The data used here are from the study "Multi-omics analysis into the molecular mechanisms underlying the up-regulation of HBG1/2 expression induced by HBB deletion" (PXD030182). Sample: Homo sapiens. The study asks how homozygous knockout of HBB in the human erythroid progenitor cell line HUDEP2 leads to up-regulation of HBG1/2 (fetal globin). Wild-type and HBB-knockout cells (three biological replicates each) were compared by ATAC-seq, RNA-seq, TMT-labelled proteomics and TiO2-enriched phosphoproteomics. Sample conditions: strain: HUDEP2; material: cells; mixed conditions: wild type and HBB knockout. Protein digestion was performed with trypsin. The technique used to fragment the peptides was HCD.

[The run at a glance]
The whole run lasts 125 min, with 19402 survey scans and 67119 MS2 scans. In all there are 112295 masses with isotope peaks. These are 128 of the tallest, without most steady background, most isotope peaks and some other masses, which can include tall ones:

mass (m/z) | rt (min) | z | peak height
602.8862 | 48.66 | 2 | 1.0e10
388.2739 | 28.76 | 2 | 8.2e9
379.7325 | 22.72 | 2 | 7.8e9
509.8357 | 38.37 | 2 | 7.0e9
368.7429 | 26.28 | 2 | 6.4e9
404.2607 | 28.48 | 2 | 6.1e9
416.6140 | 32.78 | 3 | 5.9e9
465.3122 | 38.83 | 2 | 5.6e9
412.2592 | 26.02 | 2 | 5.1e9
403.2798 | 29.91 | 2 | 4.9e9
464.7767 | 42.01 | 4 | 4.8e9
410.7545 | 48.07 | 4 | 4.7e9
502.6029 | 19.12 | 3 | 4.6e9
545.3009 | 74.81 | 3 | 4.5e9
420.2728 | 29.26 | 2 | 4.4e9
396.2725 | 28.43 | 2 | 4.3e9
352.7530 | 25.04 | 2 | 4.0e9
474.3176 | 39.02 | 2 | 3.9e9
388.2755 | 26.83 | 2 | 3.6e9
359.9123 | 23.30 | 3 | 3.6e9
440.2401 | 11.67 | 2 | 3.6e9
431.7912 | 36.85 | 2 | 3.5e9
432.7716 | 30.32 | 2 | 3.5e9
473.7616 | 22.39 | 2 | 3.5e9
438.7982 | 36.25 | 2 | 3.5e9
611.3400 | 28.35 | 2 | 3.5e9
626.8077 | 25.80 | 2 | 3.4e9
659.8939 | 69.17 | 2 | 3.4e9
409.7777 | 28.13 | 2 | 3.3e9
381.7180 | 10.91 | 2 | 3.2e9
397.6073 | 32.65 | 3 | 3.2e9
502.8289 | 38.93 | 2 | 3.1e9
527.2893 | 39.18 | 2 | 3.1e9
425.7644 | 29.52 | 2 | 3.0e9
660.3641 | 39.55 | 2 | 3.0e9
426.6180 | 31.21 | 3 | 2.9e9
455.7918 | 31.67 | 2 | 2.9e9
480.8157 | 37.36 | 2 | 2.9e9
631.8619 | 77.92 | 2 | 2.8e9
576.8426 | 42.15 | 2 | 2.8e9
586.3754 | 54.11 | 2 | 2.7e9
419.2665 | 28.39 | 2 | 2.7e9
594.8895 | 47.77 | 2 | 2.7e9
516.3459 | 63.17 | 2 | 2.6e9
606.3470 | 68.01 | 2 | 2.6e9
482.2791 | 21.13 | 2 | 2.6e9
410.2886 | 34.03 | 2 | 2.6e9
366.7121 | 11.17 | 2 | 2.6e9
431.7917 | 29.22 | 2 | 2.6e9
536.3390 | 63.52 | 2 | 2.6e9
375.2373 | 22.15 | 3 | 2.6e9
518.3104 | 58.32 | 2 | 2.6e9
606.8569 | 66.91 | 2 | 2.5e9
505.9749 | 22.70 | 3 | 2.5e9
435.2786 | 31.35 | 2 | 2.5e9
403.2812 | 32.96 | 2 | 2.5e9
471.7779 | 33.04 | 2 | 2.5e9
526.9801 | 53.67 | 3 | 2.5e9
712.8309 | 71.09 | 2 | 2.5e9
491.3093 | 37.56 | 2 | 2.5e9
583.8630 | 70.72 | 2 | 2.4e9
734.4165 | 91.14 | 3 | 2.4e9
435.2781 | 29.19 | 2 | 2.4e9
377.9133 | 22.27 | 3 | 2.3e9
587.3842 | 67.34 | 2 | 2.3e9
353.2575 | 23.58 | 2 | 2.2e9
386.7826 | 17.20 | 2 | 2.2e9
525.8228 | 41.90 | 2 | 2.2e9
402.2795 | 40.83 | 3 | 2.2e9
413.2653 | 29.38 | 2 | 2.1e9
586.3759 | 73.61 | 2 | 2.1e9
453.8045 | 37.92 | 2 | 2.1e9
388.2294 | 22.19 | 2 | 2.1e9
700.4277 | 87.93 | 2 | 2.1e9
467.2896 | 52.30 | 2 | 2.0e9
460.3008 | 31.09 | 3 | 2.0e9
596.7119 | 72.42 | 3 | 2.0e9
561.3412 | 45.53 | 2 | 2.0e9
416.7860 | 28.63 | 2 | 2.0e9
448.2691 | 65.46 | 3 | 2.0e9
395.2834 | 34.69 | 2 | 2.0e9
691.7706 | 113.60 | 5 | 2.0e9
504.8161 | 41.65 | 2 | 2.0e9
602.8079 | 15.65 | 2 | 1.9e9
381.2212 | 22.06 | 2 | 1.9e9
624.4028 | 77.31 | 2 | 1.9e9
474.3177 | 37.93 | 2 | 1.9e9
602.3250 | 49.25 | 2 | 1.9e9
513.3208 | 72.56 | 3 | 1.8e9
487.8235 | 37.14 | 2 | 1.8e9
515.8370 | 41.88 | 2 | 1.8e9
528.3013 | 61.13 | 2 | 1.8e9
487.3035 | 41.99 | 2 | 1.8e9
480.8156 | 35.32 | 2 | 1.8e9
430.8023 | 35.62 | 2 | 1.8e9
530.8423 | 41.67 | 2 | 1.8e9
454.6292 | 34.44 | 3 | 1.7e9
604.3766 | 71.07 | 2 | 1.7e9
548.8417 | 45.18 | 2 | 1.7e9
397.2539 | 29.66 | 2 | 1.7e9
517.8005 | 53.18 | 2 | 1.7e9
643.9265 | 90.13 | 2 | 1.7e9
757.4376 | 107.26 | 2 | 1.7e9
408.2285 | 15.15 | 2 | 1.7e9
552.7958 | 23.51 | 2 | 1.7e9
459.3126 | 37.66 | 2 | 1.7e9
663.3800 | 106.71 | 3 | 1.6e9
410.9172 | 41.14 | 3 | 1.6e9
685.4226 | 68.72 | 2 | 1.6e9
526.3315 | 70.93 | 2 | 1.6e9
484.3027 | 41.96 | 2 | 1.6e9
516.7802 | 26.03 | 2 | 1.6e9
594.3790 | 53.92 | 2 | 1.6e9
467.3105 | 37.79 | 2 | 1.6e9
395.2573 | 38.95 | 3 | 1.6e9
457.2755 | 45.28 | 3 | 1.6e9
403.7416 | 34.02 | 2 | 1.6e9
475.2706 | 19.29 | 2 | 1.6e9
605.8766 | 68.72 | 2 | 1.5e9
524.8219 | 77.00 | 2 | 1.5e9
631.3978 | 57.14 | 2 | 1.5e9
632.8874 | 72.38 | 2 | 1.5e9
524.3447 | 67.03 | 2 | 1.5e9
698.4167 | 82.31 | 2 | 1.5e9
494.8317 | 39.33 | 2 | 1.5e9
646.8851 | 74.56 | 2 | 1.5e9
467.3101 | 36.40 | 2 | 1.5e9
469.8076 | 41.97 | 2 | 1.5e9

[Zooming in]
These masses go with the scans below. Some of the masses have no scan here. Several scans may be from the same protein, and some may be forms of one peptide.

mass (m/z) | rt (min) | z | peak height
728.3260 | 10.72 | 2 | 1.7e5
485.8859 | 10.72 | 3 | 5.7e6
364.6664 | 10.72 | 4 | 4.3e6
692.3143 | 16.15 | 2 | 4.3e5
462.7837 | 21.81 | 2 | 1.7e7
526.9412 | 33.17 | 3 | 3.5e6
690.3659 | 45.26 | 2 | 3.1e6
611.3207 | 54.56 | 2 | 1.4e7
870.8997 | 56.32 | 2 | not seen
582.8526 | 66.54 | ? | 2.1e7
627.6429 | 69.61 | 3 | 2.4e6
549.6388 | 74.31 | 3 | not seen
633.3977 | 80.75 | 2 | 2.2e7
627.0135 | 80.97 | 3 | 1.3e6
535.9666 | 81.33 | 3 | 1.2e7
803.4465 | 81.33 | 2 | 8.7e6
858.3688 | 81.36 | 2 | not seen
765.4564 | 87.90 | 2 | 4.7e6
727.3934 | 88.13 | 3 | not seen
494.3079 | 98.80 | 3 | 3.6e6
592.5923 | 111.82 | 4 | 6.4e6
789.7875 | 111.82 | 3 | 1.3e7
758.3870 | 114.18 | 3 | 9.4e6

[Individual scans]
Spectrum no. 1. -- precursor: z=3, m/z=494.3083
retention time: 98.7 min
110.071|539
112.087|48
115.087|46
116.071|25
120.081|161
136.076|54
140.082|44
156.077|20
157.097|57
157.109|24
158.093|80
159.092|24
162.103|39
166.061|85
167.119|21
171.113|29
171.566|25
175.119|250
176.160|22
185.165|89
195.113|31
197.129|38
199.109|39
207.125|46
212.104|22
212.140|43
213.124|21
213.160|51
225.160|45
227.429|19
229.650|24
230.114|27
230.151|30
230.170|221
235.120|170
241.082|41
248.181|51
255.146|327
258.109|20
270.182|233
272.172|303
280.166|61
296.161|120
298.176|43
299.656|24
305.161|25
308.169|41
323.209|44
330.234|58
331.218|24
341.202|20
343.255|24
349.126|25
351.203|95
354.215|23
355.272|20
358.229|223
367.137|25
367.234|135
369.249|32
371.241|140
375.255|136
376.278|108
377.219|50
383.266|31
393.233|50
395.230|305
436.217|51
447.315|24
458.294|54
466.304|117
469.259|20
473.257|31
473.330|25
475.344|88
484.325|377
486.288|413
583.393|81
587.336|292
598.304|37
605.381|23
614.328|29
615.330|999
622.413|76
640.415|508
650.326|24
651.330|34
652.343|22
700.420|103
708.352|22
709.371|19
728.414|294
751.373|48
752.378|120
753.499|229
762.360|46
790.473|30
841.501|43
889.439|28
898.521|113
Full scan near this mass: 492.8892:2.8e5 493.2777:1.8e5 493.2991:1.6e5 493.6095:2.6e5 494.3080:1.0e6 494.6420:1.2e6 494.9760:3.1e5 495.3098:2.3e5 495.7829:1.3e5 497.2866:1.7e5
Ions assigned:
  175.119 y1 +R
  272.172 y2 +P
  371.241 y3 +V
  484.325 y4 +L
  583.393 y5 +V
  640.415 y6 +G
  753.499 y7 +L
  358.229 b1 +[TMT6plex]-Q
  486.288 b2 +Q
  615.330 b3 +E
  728.414 b4 +I
  841.501 b5 +L
  898.521 b6 +G
  157.109 y1-H2O
  158.093 y1-NH3
  255.146 y2-NH3
  354.215 y3-NH3
  469.259 b2-NH3
  598.304 b3-NH3
  330.234 a1
  458.294 a2
  587.336 a3
  700.420 a4
  157.097 int(GV)
  171.113 int(LG)
  185.165 int(VL-CO)
  197.129 int(VP)
  213.160 int(VL)
  230.114 int(QE-CO)
  258.109 int(QE)
  270.182 int(LGV)
  369.249 int(GVLV)
  383.266 int(ILGV)
  112.087 Imm-R-NH3
  230.170 whole tag
Candidate: [TMT6plex]-QQEILGVLVPR [0.99]
Source protein: Telomere length regulation protein TEL2 homolog (TELO2, Q9Y4R8)

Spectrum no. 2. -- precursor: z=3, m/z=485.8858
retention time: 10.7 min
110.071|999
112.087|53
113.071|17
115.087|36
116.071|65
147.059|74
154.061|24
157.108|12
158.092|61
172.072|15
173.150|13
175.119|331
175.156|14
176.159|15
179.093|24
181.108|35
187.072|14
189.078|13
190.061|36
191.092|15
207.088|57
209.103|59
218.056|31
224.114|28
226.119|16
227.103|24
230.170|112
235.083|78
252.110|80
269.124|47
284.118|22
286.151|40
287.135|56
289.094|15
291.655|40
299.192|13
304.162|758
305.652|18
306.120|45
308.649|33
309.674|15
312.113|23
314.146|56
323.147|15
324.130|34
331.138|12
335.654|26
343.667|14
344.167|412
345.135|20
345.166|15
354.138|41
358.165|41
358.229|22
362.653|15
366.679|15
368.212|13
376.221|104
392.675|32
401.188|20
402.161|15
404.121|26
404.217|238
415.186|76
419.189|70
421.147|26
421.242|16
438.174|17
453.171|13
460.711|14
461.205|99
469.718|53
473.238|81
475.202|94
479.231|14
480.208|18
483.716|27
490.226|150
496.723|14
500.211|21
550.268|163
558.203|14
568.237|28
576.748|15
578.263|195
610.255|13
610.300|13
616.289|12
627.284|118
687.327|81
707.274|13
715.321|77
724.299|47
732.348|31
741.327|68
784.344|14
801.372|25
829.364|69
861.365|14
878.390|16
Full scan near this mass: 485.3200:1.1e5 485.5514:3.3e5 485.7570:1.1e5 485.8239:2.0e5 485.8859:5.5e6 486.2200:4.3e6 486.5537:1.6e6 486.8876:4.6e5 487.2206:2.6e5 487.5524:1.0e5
Ions assigned:
  175.119 y1 +R
  304.162 y2 +E
  419.189 y3 +D
  490.226 y4 +A
  627.284 y5 +H
  314.146 y5++
  741.327 y6 +N
  878.390 y7 +H
  404.217 b1 +[+229.1629]-C[+71.0371]
  578.263 b2 +C[+71.0371]
  715.321 b3 +H
  358.165 b3++
  829.364 b4 +N
  415.186 b4++
  483.716 b5++ +H
  576.748 b7++ +AD
  157.108 y1-H2O
  158.092 y1-NH3
  286.151 y2-H2O
  287.135 y2-NH3
  402.161 y3-NH3
  610.255 y5-NH3
  724.299 y6-NH3
  362.653 y6-NH3++
  861.365 y7-NH3
  475.202 b5-NH3++
  568.237 b7-NH3++
  376.221 a1
  550.268 a2
  687.327 a3
  801.372 a4
  480.208 prec-NH3+++
  181.108 int(HA-CO)
  187.072 int(AD)
  209.103 int(HA)
  224.114 int(HN-CO)
  252.110 int(HN)
  284.118 int(C[+71.0371]H-CO)
  312.113 int(C[+71.0371]H)
  323.147 int(NHA)
  324.130 int(HAD)
  438.174 int(NHAD)
  453.171 int(HADE)
  110.071 Imm-H
  112.087 Imm-R-NH3
  230.170 whole tag
Candidate: [+229.1629]-C[+71.0371]C[+71.0371]HNHADER [0.90]
Source protein: Structural maintenance of chromosomes protein 6 (SMC6, Q96SB8)

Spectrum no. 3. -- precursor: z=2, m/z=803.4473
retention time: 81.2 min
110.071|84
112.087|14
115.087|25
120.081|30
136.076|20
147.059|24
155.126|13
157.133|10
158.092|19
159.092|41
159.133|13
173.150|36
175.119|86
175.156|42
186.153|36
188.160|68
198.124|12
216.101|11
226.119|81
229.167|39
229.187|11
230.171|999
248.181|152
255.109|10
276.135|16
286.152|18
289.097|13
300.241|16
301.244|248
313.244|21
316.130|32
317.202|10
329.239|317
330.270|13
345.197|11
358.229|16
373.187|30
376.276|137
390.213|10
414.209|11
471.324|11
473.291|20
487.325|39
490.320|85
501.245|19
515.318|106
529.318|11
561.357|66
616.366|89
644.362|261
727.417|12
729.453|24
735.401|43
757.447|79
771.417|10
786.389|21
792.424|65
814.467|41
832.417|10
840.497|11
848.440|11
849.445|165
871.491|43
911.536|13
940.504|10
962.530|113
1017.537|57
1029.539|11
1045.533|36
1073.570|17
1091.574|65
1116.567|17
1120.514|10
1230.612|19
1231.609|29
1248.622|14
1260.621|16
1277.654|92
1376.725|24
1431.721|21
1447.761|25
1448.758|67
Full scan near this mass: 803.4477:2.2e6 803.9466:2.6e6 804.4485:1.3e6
Ions assigned:
  376.276 y1 +K[+229.1629]
  490.320 y2 +N
  561.357 y3 +A
  735.401 y4 +C[+71.0371]
  792.424 y5 +G
  849.445 y6 +G
  962.530 y7 +L
  1091.574 y8 +E
  1277.654 y9 +W
  329.239 b1 +[+229.1629]-V
  515.318 b2 +W
  644.362 b3 +E
  757.447 b4 +L
  814.467 b5 +G
  871.491 b6 +G
  1045.533 b7 +C[+71.0371]
  1116.567 b8 +A
  1230.612 b9 +N
  473.291 y2-NH3
  832.417 y6-NH3
  1073.570 y8-H2O
  1260.621 y9-NH3
  301.244 a1
  487.325 a2
  616.366 a3
  729.453 a4
  1017.537 a7
  289.097 int(GGC[+71.0371])
  316.130 int(WE)
  159.092 Imm-W
  230.171 whole tag
Candidate: [+229.1629]-VWELGGC[+71.0371]ANK[+229.1629] [0.90]
Source protein: Signal recognition particle receptor subunit alpha (SRPRA, P08240)

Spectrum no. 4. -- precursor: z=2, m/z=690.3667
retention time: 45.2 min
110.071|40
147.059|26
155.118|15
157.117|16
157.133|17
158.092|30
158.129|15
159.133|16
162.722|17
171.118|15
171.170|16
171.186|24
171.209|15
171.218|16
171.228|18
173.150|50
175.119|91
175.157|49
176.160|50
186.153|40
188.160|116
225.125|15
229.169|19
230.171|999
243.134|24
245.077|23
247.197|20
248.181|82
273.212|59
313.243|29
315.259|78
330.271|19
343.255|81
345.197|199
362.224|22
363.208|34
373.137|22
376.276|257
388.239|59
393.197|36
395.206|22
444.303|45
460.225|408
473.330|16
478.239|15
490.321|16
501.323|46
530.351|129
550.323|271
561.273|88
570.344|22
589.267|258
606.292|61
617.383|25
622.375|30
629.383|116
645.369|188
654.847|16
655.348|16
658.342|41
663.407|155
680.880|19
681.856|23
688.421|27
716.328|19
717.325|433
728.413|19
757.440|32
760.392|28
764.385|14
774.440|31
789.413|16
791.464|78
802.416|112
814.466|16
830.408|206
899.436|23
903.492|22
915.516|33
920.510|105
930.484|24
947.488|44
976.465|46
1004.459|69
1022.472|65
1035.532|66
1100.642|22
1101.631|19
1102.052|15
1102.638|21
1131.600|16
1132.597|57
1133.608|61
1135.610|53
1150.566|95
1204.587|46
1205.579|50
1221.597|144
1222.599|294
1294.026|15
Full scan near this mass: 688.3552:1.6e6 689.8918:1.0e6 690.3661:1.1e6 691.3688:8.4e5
Ions assigned:
  376.276 y1 +K[+229.1629]
  550.323 y2 +C[+71.0371]
  663.407 y3 +L
  791.464 y4 +Q
  920.510 y5 +E
  1035.532 y6 +D
  345.197 b1 +[+229.1629]-D
  460.225 b2 +D
  589.267 b3 +E
  717.325 b4 +Q
  830.408 b5 +L
  1004.459 b6 +C[+71.0371]
  774.440 y4-NH3
  561.273 a3
  802.416 a5
  976.465 a6
  681.856 prec-NH3++
  373.137 int(DEQ)
  230.171 whole tag
Candidate: [+229.1629]-DDEQLC[+71.0371]K[+229.1629] [0.90]
Source protein: Structural maintenance of chromosomes protein 6 (SMC6, Q96SB8)

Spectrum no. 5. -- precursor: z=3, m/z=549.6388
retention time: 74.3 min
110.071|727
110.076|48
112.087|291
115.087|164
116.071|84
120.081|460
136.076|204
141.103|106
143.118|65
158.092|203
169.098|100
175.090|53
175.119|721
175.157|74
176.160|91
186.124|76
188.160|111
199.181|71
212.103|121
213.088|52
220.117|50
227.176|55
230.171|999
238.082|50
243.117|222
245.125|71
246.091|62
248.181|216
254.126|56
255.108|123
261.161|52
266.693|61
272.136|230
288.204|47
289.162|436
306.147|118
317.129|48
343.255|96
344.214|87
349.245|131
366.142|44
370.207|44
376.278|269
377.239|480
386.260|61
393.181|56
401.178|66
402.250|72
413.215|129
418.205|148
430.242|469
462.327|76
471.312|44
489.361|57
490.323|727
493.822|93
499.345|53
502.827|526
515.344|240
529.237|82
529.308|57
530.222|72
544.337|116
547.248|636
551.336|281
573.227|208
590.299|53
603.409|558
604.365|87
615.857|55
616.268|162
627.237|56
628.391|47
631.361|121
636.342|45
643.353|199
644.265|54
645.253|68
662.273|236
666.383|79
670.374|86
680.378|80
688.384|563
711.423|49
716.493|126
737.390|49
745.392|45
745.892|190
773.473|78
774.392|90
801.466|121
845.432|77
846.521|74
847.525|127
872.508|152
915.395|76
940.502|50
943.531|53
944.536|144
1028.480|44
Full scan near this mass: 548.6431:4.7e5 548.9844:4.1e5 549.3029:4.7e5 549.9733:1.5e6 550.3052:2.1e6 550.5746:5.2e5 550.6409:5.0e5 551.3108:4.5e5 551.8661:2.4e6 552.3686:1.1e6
Ions assigned:
  175.119 y1 +R
  430.242 y4 +PAS
  529.308 y5 +V
  643.353 y6 +N
  774.392 y7 +M
  845.432 y8 +A
  344.214 b1 +[TMT6plex]-N
  544.337 b3 +SL
  631.361 b4 +S
  688.384 b5 +G
  801.466 b6 +I
  872.508 b7 +A
  158.092 y1-NH3
  245.125 y2-NH3
  413.215 y4-NH3
  940.502 y9-H2O
  670.374 b5-H2O
  773.473 a6
  317.129 int(AMN)
  112.087 Imm-R-NH3
  230.171 whole tag
Candidate: [TMT6plex]-NSLSGIAMNVPASR picked at isotope +1 [0.99]
Source protein: Ubinuclein-2 (UBN2, Q6ZU65)

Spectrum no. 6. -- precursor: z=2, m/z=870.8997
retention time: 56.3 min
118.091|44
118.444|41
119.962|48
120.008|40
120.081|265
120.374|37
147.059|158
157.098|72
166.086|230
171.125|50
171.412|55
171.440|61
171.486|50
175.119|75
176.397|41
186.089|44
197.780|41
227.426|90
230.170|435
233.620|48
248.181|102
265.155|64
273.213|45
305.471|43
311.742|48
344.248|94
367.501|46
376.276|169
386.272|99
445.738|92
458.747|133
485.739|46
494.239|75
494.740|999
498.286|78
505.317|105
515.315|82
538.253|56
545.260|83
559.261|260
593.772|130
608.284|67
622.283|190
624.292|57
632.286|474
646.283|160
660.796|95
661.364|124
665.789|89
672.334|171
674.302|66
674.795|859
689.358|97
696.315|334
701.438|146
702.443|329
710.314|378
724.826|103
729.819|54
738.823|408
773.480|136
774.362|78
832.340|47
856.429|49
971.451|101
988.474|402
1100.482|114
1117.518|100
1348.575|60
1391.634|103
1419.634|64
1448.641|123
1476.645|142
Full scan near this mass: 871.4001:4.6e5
Ions assigned:
  166.086 y1 +F
  265.155 y2 +V
  386.272 b1 +[+229.1629]-R
  515.315 b2 +E
  689.358 b3 +C[+71.0371]
  988.474 b6 +PSD
  494.740 b6++
  1117.518 b7 +E
  559.261 b7++
  646.283 b8++ +C[+71.0371]
  1348.575 b9 +G
  674.795 b9++
  1419.634 b10 +A
  710.314 b10++
  1476.645 b11 +G
  738.823 b11++
  498.286 b2-NH3
  672.334 b3-NH3
  856.429 b5-NH3
  971.451 b6-NH3
  485.739 b6-H2O++
  1100.482 b7-NH3
  665.789 b9-H2O++
  729.819 b11-H2O++
  661.364 a3
  1391.634 a10
  1448.641 a11
  157.098 int(GV)
  186.089 int(GAG)
  120.081 Imm-F
  230.170 whole tag
Candidate: [+229.1629]-REC[+71.0371]PSDEC[+71.0371]GAGVF [0.90]
Source protein: Ubiquitin-ribosomal protein eS31 fusion protein (RPS27A, P62979)

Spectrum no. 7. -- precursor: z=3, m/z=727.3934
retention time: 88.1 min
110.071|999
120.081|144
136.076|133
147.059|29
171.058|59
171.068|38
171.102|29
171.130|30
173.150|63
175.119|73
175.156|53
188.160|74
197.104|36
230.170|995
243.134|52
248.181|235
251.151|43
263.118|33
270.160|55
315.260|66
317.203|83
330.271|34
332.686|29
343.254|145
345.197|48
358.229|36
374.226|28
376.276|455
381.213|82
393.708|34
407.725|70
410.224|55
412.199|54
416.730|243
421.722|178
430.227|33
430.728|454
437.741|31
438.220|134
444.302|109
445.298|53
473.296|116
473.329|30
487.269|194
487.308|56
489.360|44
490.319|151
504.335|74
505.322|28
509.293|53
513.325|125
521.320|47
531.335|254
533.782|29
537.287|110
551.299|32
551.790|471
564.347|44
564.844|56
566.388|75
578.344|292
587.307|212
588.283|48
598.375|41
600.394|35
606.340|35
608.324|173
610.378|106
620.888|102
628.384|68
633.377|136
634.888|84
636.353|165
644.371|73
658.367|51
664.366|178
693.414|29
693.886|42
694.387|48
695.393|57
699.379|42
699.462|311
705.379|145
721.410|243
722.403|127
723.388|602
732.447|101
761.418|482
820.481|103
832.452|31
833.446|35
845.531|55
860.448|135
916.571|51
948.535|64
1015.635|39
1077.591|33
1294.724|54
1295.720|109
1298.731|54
Ions assigned:
  376.276 y1 +K[+229.1629]
  490.319 y2 +N
  664.366 y3 +C[+71.0371]
  332.686 y3++
  761.418 y4 +P
  381.213 y4++
  317.203 b1 +[+229.1629]-S
  374.226 b2 +G
  473.296 b3 +V
  636.353 b4 +Y
  723.388 b5 +S
  860.448 b6 +H
  430.728 b6++
  487.269 b7++ +L
  551.790 b8++ +E
  587.307 b9++ +A
  705.379 b5-H2O
  421.722 b6-H2O++
  445.298 a3
  695.393 a5
  832.452 a6
  243.134 int(LE)
  251.151 int(HL)
  110.071 Imm-H
  120.081 Imm-F
  136.076 Imm-Y
  230.170 whole tag
Candidate: [+229.1629]-SGVYSHLEAFVPC[+71.0371]NK[+229.1629] [0.90]
Source protein: Ubinuclein-2 (UBN2, Q6ZU65)

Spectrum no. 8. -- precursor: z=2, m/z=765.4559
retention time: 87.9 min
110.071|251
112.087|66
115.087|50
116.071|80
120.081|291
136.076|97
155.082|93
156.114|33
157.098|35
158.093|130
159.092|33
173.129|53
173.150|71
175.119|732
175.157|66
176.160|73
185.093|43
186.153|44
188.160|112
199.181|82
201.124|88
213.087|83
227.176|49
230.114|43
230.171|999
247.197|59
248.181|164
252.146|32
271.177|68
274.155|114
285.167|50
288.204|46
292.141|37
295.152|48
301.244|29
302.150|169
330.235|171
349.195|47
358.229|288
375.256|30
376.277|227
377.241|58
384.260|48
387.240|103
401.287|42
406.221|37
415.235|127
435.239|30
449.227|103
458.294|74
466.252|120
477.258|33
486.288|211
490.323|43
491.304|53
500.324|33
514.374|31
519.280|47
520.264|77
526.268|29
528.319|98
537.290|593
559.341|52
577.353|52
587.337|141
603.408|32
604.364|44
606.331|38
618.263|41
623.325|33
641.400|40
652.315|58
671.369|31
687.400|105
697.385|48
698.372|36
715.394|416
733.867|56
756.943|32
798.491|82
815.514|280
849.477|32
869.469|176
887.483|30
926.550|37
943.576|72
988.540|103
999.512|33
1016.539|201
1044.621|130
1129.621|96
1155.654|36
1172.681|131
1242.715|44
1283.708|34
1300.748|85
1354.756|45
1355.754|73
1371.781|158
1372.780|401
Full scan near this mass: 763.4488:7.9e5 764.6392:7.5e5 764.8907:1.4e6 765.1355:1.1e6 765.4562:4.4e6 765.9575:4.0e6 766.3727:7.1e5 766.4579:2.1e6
Ions assigned:
  175.119 y1 +R
  288.204 y2 +L
  401.287 y3 +L
  514.374 y4 +I
  815.514 y7 +PGF
  943.576 y8 +Q
  1044.621 y9 +T
  1172.681 y10 +Q
  358.229 b1 +[TMT6plex]-Q
  486.288 b2 +Q
  587.337 b3 +T
  715.394 b4 +Q
  869.469 b6 +PG
  1016.539 b7 +F
  1129.621 b8 +I
  1242.715 b9 +L
  158.093 y1-NH3
  271.177 y2-NH3
  384.260 y3-NH3
  798.491 y7-NH3
  926.550 y8-NH3
  1155.654 y10-NH3
  697.385 b4-H2O
  698.372 b4-NH3
  999.512 b7-NH3
  330.235 a1
  458.294 a2
  559.341 a3
  687.400 a4
  988.540 a7
  756.943 prec-NH3++
  302.150 int(PGF)
  415.235 int(PGFI)
  528.319 int(PGFIL)
  641.400 int(PGFILL)
  112.087 Imm-R-NH3
  120.081 Imm-F
  230.171 whole tag
Candidate: [TMT6plex]-QQTQPGFILLR [0.99]
Source protein: Telomere length regulation protein TEL2 homolog (TELO2, Q9Y4R8)

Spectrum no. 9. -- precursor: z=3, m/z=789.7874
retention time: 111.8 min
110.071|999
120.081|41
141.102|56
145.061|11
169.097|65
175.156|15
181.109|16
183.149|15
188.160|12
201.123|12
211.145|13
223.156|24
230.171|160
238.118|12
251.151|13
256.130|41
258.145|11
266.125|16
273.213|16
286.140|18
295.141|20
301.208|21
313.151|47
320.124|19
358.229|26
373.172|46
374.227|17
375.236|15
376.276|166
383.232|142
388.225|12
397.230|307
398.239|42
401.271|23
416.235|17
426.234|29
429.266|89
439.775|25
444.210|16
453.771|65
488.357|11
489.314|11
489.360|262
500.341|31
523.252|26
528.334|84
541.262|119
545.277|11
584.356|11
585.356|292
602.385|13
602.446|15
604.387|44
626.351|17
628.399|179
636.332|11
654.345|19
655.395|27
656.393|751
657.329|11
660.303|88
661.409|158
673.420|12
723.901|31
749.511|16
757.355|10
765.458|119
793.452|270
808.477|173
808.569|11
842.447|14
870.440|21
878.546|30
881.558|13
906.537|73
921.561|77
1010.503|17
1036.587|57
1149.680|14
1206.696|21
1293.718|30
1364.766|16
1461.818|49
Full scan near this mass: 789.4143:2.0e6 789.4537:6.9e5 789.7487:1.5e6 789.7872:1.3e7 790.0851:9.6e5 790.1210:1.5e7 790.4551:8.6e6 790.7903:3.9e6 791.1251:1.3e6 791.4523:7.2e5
Ions assigned:
  376.276 y1 +K[TMT6plex]
  489.360 y2 +L
  604.387 y3 +D
  661.409 y4 +G
  808.477 y5 +F
  921.561 y6 +I
  1036.587 y7 +D
  1149.680 y8 +L
  1206.696 y9 +G
  1293.718 y10 +S
  1364.766 y11 +A
  1461.818 y12 +P
  301.208 b1 +[TMT6plex]-A
  358.229 b2 +G
  429.266 b3 +A
  528.334 b4 +V
  585.356 b5 +G
  656.393 b6 +A
  793.452 b7 +H
  397.230 b7++
  906.537 b8 +L
  453.771 b8++
  723.901 b14++
  388.225 b7-H2O++
  273.213 a1
  401.271 a3
  500.341 a4
  628.399 a6
  765.458 a7
  878.546 a8
  141.102 int(PA-CO)
  145.061 int(SG)
  169.097 int(PA)
  183.149 int(LP-CO)
  211.145 int(LP)
  223.156 int(HL-CO)
  238.118 int(PAS-H2O)
  251.151 int(HL)
  256.130 int(PAS)
  258.145 int(SGL)
  266.125 int(GAH)
  286.140 int(GLD)
  313.151 int(PASG)
  320.124 int(FGD)
  373.172 int(SGLD)
  426.234 int(PASGL)
  541.262 int(PASGLD)
  110.071 Imm-H
  120.081 Imm-F
  230.171 whole tag
Candidate: [TMT6plex]-AGAVGAHLPASGLDIFGDLK[TMT6plex] [0.99]
Source protein: Signal peptidase complex catalytic subunit SEC11C (SEC11C, Q9BY50)
Probably co-isolated: [TMT6plex]-ADEDPIM[Oxidation]GFHQMFLLK[TMT6plex] (3+), giving b2 416.235, b3 545.277, y3 602.446, b4 660.303, y4 749.511, b5 757.355, b6 870.440

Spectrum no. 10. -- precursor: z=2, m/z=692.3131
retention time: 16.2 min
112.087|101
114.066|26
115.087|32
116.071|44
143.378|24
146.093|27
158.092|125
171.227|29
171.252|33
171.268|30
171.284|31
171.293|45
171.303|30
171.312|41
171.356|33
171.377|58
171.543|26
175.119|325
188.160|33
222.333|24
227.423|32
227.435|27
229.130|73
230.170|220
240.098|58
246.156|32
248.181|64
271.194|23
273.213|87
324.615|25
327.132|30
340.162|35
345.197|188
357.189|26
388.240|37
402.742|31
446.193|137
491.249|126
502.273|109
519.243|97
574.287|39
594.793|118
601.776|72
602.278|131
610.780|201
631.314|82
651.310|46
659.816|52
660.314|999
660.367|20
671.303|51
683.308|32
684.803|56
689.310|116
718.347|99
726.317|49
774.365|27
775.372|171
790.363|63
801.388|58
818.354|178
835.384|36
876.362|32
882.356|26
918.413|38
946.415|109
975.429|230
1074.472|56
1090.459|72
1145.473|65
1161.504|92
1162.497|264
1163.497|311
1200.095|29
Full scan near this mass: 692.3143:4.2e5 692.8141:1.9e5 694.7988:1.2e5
Ions assigned:
  175.119 y1 +R
  246.156 y2 +A
  502.273 y4 +QQ
  631.314 y5 +E
  718.347 y6 +S
  345.197 b1 +[+229.1629]-D
  519.243 b2 +C[+71.0371]
  882.356 b5 +M[+15.9949]SE
  158.092 y1-NH3
  229.130 y2-NH3
  357.189 y3-NH3
  801.388 y7-CH4SO
  975.429 y8-CH4SO
  602.278 b3-CH4SO
  689.310 b4-CH4SO
  818.354 b5-CH4SO
  946.415 b6-CH4SO
  1074.472 b7-CH4SO
  491.249 a2
  660.314 prec-CH4SO++
  683.308 prec-H2O++
  112.087 Imm-R-NH3
  230.170 whole tag
Candidate: [+229.1629]-DC[+71.0371]M[+15.9949]SEQQAR [0.90]
Source protein: Cytochrome c oxidase assembly factor 4 homolog, mitochondrial (COA4, Q9NYJ1)

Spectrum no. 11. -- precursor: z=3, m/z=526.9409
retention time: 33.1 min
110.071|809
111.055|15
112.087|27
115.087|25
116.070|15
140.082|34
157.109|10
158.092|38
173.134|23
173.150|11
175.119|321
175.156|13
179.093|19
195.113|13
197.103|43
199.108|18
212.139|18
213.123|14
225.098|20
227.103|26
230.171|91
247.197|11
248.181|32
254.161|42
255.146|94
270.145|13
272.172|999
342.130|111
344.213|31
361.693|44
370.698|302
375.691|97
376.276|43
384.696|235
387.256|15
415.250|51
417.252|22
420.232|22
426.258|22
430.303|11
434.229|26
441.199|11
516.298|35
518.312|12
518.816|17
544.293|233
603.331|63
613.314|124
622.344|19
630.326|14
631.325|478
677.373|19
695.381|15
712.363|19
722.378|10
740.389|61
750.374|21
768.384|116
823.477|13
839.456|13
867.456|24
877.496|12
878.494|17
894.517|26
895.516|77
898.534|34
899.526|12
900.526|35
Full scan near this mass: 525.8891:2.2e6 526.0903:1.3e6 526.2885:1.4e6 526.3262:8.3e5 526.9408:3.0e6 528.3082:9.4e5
Ions assigned:
  175.119 y1 +R
  272.172 y2 +P
  712.363 y6
  344.213 b1 +[TMT6plex]-N
  415.250 b2 +A
  544.293 b3 +E
  631.325 b4 +S
  768.384 b5 +H
  384.696 b5++
  867.456 b6 +V
  434.229 b6++
  157.109 y1-H2O
  158.092 y1-NH3
  254.161 y2-H2O
  255.146 y2-NH3
  613.314 b4-H2O
  750.374 b5-H2O
  375.691 b5-H2O++
  387.256 a2
  516.298 a3
  603.331 a4
  740.389 a5
  839.456 a6
  197.103 int(SH-CO)
  199.108 int(PE-CO)
  225.098 int(SH)
  227.103 int(PE)
  342.130 int(PED)
  441.199 int(VPED)
  110.071 Imm-H
  112.087 Imm-R-NH3
  230.171 whole tag
Candidate: [TMT6plex]-NAESHVVPEDPR [0.99]
Source protein: Kinase D-interacting substrate of 220 kDa (KIDINS220, Q9ULH0)

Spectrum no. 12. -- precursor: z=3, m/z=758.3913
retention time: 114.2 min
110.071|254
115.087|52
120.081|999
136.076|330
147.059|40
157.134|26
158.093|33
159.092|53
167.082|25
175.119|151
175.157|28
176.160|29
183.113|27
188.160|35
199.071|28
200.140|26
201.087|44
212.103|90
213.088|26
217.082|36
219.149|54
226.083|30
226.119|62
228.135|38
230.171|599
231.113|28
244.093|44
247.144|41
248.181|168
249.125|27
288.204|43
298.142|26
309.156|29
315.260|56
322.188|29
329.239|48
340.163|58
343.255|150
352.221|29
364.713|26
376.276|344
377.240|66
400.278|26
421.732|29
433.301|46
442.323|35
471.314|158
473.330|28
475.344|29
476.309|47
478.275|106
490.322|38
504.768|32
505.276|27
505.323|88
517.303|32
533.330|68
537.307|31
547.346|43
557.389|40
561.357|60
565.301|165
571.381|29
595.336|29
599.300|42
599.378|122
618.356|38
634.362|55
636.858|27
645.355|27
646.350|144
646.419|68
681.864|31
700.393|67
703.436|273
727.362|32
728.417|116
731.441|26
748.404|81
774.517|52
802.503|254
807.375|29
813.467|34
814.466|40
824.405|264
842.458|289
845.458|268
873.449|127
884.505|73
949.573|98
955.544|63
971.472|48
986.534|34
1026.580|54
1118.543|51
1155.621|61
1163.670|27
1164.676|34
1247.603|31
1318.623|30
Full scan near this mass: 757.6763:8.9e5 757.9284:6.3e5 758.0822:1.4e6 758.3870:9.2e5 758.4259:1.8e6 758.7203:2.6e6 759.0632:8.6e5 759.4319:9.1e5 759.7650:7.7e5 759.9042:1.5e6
Ions assigned:
  175.119 y1 +R
  322.188 y2 +F
  599.300 y4 +NY
  824.405 y6 +PQ
  971.472 y7 +F
  1118.543 y8 +F
  1318.623 y10 +AE
  343.255 b1 +[TMT6plex]-L
  471.314 b2 +Q
  599.378 b3 +Q
  728.417 b4 +E
  842.458 b5 +N
  955.544 b6 +L
  1026.580 b7 +A
  1155.621 b8 +E
  158.093 y1-NH3
  807.375 y6-NH3
  315.260 a1
  571.381 a3
  814.466 a5
  340.163 int(PQN)
  120.081 Imm-F
  136.076 Imm-Y
  230.171 whole tag
Candidate: [TMT6plex]-LQQENLAEFFPQNYFR [0.99]
Source protein: Telomere length regulation protein TEL2 homolog (TELO2, Q9Y4R8)

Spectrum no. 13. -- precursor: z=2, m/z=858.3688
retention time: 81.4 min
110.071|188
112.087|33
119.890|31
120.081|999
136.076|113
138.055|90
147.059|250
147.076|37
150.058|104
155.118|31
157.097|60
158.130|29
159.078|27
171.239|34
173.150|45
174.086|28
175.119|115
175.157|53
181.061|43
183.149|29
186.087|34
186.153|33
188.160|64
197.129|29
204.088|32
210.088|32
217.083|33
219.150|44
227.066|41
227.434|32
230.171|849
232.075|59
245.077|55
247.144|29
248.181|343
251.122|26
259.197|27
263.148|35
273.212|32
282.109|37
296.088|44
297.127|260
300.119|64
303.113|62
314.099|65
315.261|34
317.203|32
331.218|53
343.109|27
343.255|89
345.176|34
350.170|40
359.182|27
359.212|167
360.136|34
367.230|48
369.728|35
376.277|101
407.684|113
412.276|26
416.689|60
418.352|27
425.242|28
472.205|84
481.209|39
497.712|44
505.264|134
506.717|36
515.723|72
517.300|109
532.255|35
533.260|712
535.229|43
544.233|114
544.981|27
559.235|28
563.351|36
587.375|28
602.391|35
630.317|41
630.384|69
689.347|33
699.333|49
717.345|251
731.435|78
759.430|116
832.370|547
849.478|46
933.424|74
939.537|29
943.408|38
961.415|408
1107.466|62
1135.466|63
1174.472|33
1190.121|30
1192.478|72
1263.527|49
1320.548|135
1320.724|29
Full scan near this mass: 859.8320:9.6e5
Ions assigned:
  150.058 y1 +M
  297.127 y2 +F
  359.212 b1 +[+229.1629]-E
  533.260 b2 +C[+71.0371]
  630.317 b3 +P
  717.345 b4 +S
  832.370 b5 +D
  961.415 b6 +E
  1135.466 b7 +C[+71.0371]
  1192.478 b8 +G
  1263.527 b9 +A
  1320.548 b10 +G
  699.333 b4-H2O
  943.408 b6-H2O
  1174.472 b8-H2O
  331.218 a1
  505.264 a2
  689.347 a4
  933.424 a6
  1107.466 a7
  157.097 int(GV)
  186.087 int(GAG)
  217.083 int(DE-CO)
  219.150 int(VF-CO)
  227.066 int(DE-H2O)
  232.075 int(C[+71.0371]G)
  245.077 int(DE)
  247.144 int(VF)
  282.109 int(PSD-H2O)
  300.119 int(PSD)
  303.113 int(C[+71.0371]GA)
  360.136 int(C[+71.0371]GAG)
  120.081 Imm-F
  230.171 whole tag
Candidate: [+229.1629]-EC[+71.0371]PSDEC[+71.0371]GAGVFM [0.90]
Source protein: Ubiquitin-ribosomal protein eS31 fusion protein (RPS27A, P62979)

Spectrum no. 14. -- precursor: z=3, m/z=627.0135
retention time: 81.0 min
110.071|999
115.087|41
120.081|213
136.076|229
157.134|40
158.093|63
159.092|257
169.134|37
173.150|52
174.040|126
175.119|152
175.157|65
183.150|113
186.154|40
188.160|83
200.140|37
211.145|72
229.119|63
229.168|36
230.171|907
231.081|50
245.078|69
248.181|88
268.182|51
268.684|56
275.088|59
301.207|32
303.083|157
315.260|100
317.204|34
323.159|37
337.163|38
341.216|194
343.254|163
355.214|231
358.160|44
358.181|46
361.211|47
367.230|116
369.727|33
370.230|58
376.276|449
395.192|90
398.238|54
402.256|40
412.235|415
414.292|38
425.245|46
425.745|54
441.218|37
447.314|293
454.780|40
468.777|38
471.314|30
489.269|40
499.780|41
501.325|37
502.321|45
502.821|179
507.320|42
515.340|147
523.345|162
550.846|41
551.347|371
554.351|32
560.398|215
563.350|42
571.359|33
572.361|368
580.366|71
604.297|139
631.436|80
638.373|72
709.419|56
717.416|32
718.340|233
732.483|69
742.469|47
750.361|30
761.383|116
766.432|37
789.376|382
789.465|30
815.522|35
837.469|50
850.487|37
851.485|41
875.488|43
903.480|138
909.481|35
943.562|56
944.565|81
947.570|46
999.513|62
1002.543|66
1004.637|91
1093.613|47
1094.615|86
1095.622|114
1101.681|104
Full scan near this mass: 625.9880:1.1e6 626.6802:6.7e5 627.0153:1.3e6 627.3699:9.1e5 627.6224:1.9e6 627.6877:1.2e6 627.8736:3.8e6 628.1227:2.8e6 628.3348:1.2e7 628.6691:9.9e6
Ions assigned:
  376.276 y1 +K[TMT6plex]
  447.314 y2 +A
  560.398 y3 +L
  631.436 y4 +A
  732.483 y5 +T
  361.211 b1 +[TMT6plex]-M
  489.269 b2 +Q
  604.297 b3 +D
  718.340 b4 +N
  789.376 b5 +A
  999.513 b7 +PL
  815.522 y6-CH4SO
  761.383 a5
  230.171 whole tag
Candidate: [TMT6plex]-MQDNAPLM[Oxidation]TALAK[TMT6plex] picked at isotope +1 [0.99]
Source protein: Signal recognition particle receptor subunit alpha (SRPRA, P08240)

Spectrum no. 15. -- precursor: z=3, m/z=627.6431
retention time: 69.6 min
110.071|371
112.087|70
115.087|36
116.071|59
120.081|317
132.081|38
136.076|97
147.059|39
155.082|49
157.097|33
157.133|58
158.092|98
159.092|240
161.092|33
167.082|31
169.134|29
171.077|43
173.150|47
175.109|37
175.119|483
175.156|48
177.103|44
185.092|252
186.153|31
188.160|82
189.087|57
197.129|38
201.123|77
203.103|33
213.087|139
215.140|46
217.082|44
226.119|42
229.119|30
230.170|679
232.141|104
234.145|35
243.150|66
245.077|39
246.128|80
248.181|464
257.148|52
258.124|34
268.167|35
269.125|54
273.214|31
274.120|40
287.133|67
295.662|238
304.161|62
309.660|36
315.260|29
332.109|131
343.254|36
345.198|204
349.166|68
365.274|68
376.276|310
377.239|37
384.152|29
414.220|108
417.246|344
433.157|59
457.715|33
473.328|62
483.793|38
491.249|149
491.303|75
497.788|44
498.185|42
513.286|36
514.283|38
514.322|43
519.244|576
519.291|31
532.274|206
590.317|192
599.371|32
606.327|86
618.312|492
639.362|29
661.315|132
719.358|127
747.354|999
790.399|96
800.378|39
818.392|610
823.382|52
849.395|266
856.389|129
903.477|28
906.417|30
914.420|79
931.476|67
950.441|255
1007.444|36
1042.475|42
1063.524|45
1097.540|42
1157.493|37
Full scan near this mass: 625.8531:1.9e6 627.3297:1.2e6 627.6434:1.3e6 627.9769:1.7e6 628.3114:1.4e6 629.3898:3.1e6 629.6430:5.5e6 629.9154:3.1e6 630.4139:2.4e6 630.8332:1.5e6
Ions assigned:
  175.119 y1 +R
  304.161 y2 +E
  417.246 y3 +I
  532.274 y4 +D
  661.315 y5 +E
  849.395 y7 +TS
  950.441 y8 +T
  1063.524 y9 +L
  345.198 b1 +[+229.1629]-D
  519.244 b2 +C[+71.0371]
  618.312 b3 +V
  747.354 b4 +E
  818.392 b5 +A
  931.476 b6 +L
  158.092 y1-NH3
  287.133 y2-NH3
  258.124 y4-NH3++
  800.378 b5-H2O
  491.249 a2
  590.317 a3
  719.358 a4
  790.399 a5
  903.477 a6
  161.092 int(TS-CO)
  171.077 int(TS-H2O)
  175.109 int(TT-CO)
  185.092 int(TT-H2O)
  189.087 int(TS)
  197.129 int(LT-H2O)
  201.123 int(VE-CO)
  203.103 int(TT)
  215.140 int(LT)
  217.082 int(SE)
  229.119 int(VE)
  245.077 int(ED)
  246.128 int(C[+71.0371]V-CO)
  274.120 int(C[+71.0371]V)
  332.109 int(SED)
  433.157 int(TSED)
  112.087 Imm-R-NH3
  230.170 whole tag
Candidate: [+229.1629]-DC[+71.0371]VEALTTSEDIER [0.90]
Source protein: Telomere length regulation protein TEL2 homolog (TELO2, Q9Y4R8)

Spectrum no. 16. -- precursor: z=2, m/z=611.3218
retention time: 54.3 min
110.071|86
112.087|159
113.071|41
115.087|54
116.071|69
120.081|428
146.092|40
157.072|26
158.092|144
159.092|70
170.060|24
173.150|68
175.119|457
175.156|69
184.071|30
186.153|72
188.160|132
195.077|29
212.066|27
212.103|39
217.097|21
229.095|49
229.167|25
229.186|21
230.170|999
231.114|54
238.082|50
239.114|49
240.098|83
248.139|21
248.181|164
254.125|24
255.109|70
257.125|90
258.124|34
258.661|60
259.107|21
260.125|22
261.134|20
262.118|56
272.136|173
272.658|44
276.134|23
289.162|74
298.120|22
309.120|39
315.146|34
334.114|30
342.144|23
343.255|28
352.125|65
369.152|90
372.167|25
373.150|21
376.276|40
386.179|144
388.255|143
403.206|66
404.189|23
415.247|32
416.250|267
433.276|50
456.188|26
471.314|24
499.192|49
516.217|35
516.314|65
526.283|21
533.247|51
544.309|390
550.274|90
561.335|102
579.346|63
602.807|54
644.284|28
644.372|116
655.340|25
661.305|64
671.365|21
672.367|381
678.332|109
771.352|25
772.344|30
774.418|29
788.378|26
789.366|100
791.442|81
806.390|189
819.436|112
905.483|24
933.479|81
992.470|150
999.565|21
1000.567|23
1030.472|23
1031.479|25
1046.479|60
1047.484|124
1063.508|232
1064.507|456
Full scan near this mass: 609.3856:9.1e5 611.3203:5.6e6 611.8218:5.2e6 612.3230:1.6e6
Ions assigned:
  175.119 y1 +R
  289.162 y2 +N
  403.206 y3 +N
  550.274 y4 +F
  678.332 y5 +Q
  806.390 y6 +Q
  416.250 b1 +[TMT6plex]-W
  544.309 b2 +Q
  672.367 b3 +Q
  819.436 b4 +F
  933.479 b5 +N
  158.092 y1-NH3
  272.136 y2-NH3
  386.179 y3-NH3
  533.247 y4-NH3
  661.305 y5-NH3
  789.366 y6-NH3
  655.340 b3-NH3
  388.255 a1
  516.314 a2
  644.372 a3
  791.442 a4
  905.483 a5
  602.807 prec-NH3++
  229.095 int(NN)
  248.139 int(QF-CO)
  257.125 int(QQ)
  262.118 int(FN)
  276.134 int(QF)
  112.087 Imm-R-NH3
  120.081 Imm-F
  159.092 Imm-W
  230.170 whole tag
Candidate: [TMT6plex]-WQQFNNR [0.99]
Source protein: Survival of motor neuron-related-splicing factor 30 (SMNDC1, O75940)

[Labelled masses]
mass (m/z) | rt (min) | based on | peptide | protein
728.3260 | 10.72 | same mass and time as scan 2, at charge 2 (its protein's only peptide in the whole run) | [+229.1629]-C[+71.0371]C[+71.0371]HNHADER | SMC6 (rests on one peptide)
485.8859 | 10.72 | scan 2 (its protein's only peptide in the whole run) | [+229.1629]-C[+71.0371]C[+71.0371]HNHADER | SMC6 (rests on one peptide)
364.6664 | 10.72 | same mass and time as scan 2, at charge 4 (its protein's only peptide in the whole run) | [+229.1629]-C[+71.0371]C[+71.0371]HNHADER | SMC6 (rests on one peptide)
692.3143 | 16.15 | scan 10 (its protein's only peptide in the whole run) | [+229.1629]-DC[+71.0371]M[+15.9949]SEQQAR | COA4 (rests on one peptide)
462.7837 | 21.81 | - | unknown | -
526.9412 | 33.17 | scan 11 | [TMT6plex]-NAESHVVPEDPR | KIDINS220
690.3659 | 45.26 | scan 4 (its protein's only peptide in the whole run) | [+229.1629]-DDEQLC[+71.0371]K[+229.1629] | SMC6 (rests on one peptide)
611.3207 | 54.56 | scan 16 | [TMT6plex]-WQQFNNR | SMNDC1
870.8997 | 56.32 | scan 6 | [+229.1629]-REC[+71.0371]PSDEC[+71.0371]GAGVF | RPS27A
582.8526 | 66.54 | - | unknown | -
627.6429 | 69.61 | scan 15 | [+229.1629]-DC[+71.0371]VEALTTSEDIER | TELO2
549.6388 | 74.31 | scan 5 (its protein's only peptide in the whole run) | [TMT6plex]-NSLSGIAMNVPASR picked at isotope +1 | UBN2 (rests on one peptide)
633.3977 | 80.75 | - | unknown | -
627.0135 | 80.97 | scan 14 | [TMT6plex]-MQDNAPLM[Oxidation]TALAK[TMT6plex] picked at isotope +1 | SRPRA
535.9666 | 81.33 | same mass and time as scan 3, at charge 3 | [+229.1629]-VWELGGC[+71.0371]ANK[+229.1629] | SRPRA
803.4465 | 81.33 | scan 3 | [+229.1629]-VWELGGC[+71.0371]ANK[+229.1629] | SRPRA
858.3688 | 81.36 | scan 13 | [+229.1629]-EC[+71.0371]PSDEC[+71.0371]GAGVFM | RPS27A
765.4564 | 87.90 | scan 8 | [TMT6plex]-QQTQPGFILLR | TELO2
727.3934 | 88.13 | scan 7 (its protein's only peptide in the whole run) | [+229.1629]-SGVYSHLEAFVPC[+71.0371]NK[+229.1629] | UBN2 (rests on one peptide)
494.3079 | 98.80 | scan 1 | [TMT6plex]-QQEILGVLVPR | TELO2
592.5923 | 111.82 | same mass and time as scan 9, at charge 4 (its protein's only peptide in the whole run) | [TMT6plex]-AGAVGAHLPASGLDIFGDLK[TMT6plex] | SEC11C (rests on one peptide)
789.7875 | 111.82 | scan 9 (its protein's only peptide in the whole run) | [TMT6plex]-AGAVGAHLPASGLDIFGDLK[TMT6plex] | SEC11C (rests on one peptide)
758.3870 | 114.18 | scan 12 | [TMT6plex]-LQQENLAEFFPQNYFR | TELO2

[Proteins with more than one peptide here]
- Scans 1, 8, 12 and 15: 4 peptides of Telomere length regulation protein TEL2 homolog (TELO2, Q9Y4R8). These scans cover residues 143-153, 171-186, 227-237 and 517-530 of its 837 residues.
- Scans 2 and 4: 2 peptides of Structural maintenance of chromosomes protein 6 (SMC6, Q96SB8). These scans cover residues 380-386 and 535-543 of its 1091 residues.
- Scans 3 and 14: 2 peptides of Signal recognition particle receptor subunit alpha (SRPRA, P08240). These scans cover residues 247-256 and 525-537 of its 638 residues.
- Scans 5 and 7: 2 peptides of Ubinuclein-2 (UBN2, Q6ZU65). These scans cover residues 503-517 and 1161-1174 of its 1347 residues.
- Scans 6 and 13: 2 peptides of Ubiquitin-ribosomal protein eS31 fusion protein (RPS27A, P62979). These scans cover residues 119-132 of its 156 residues.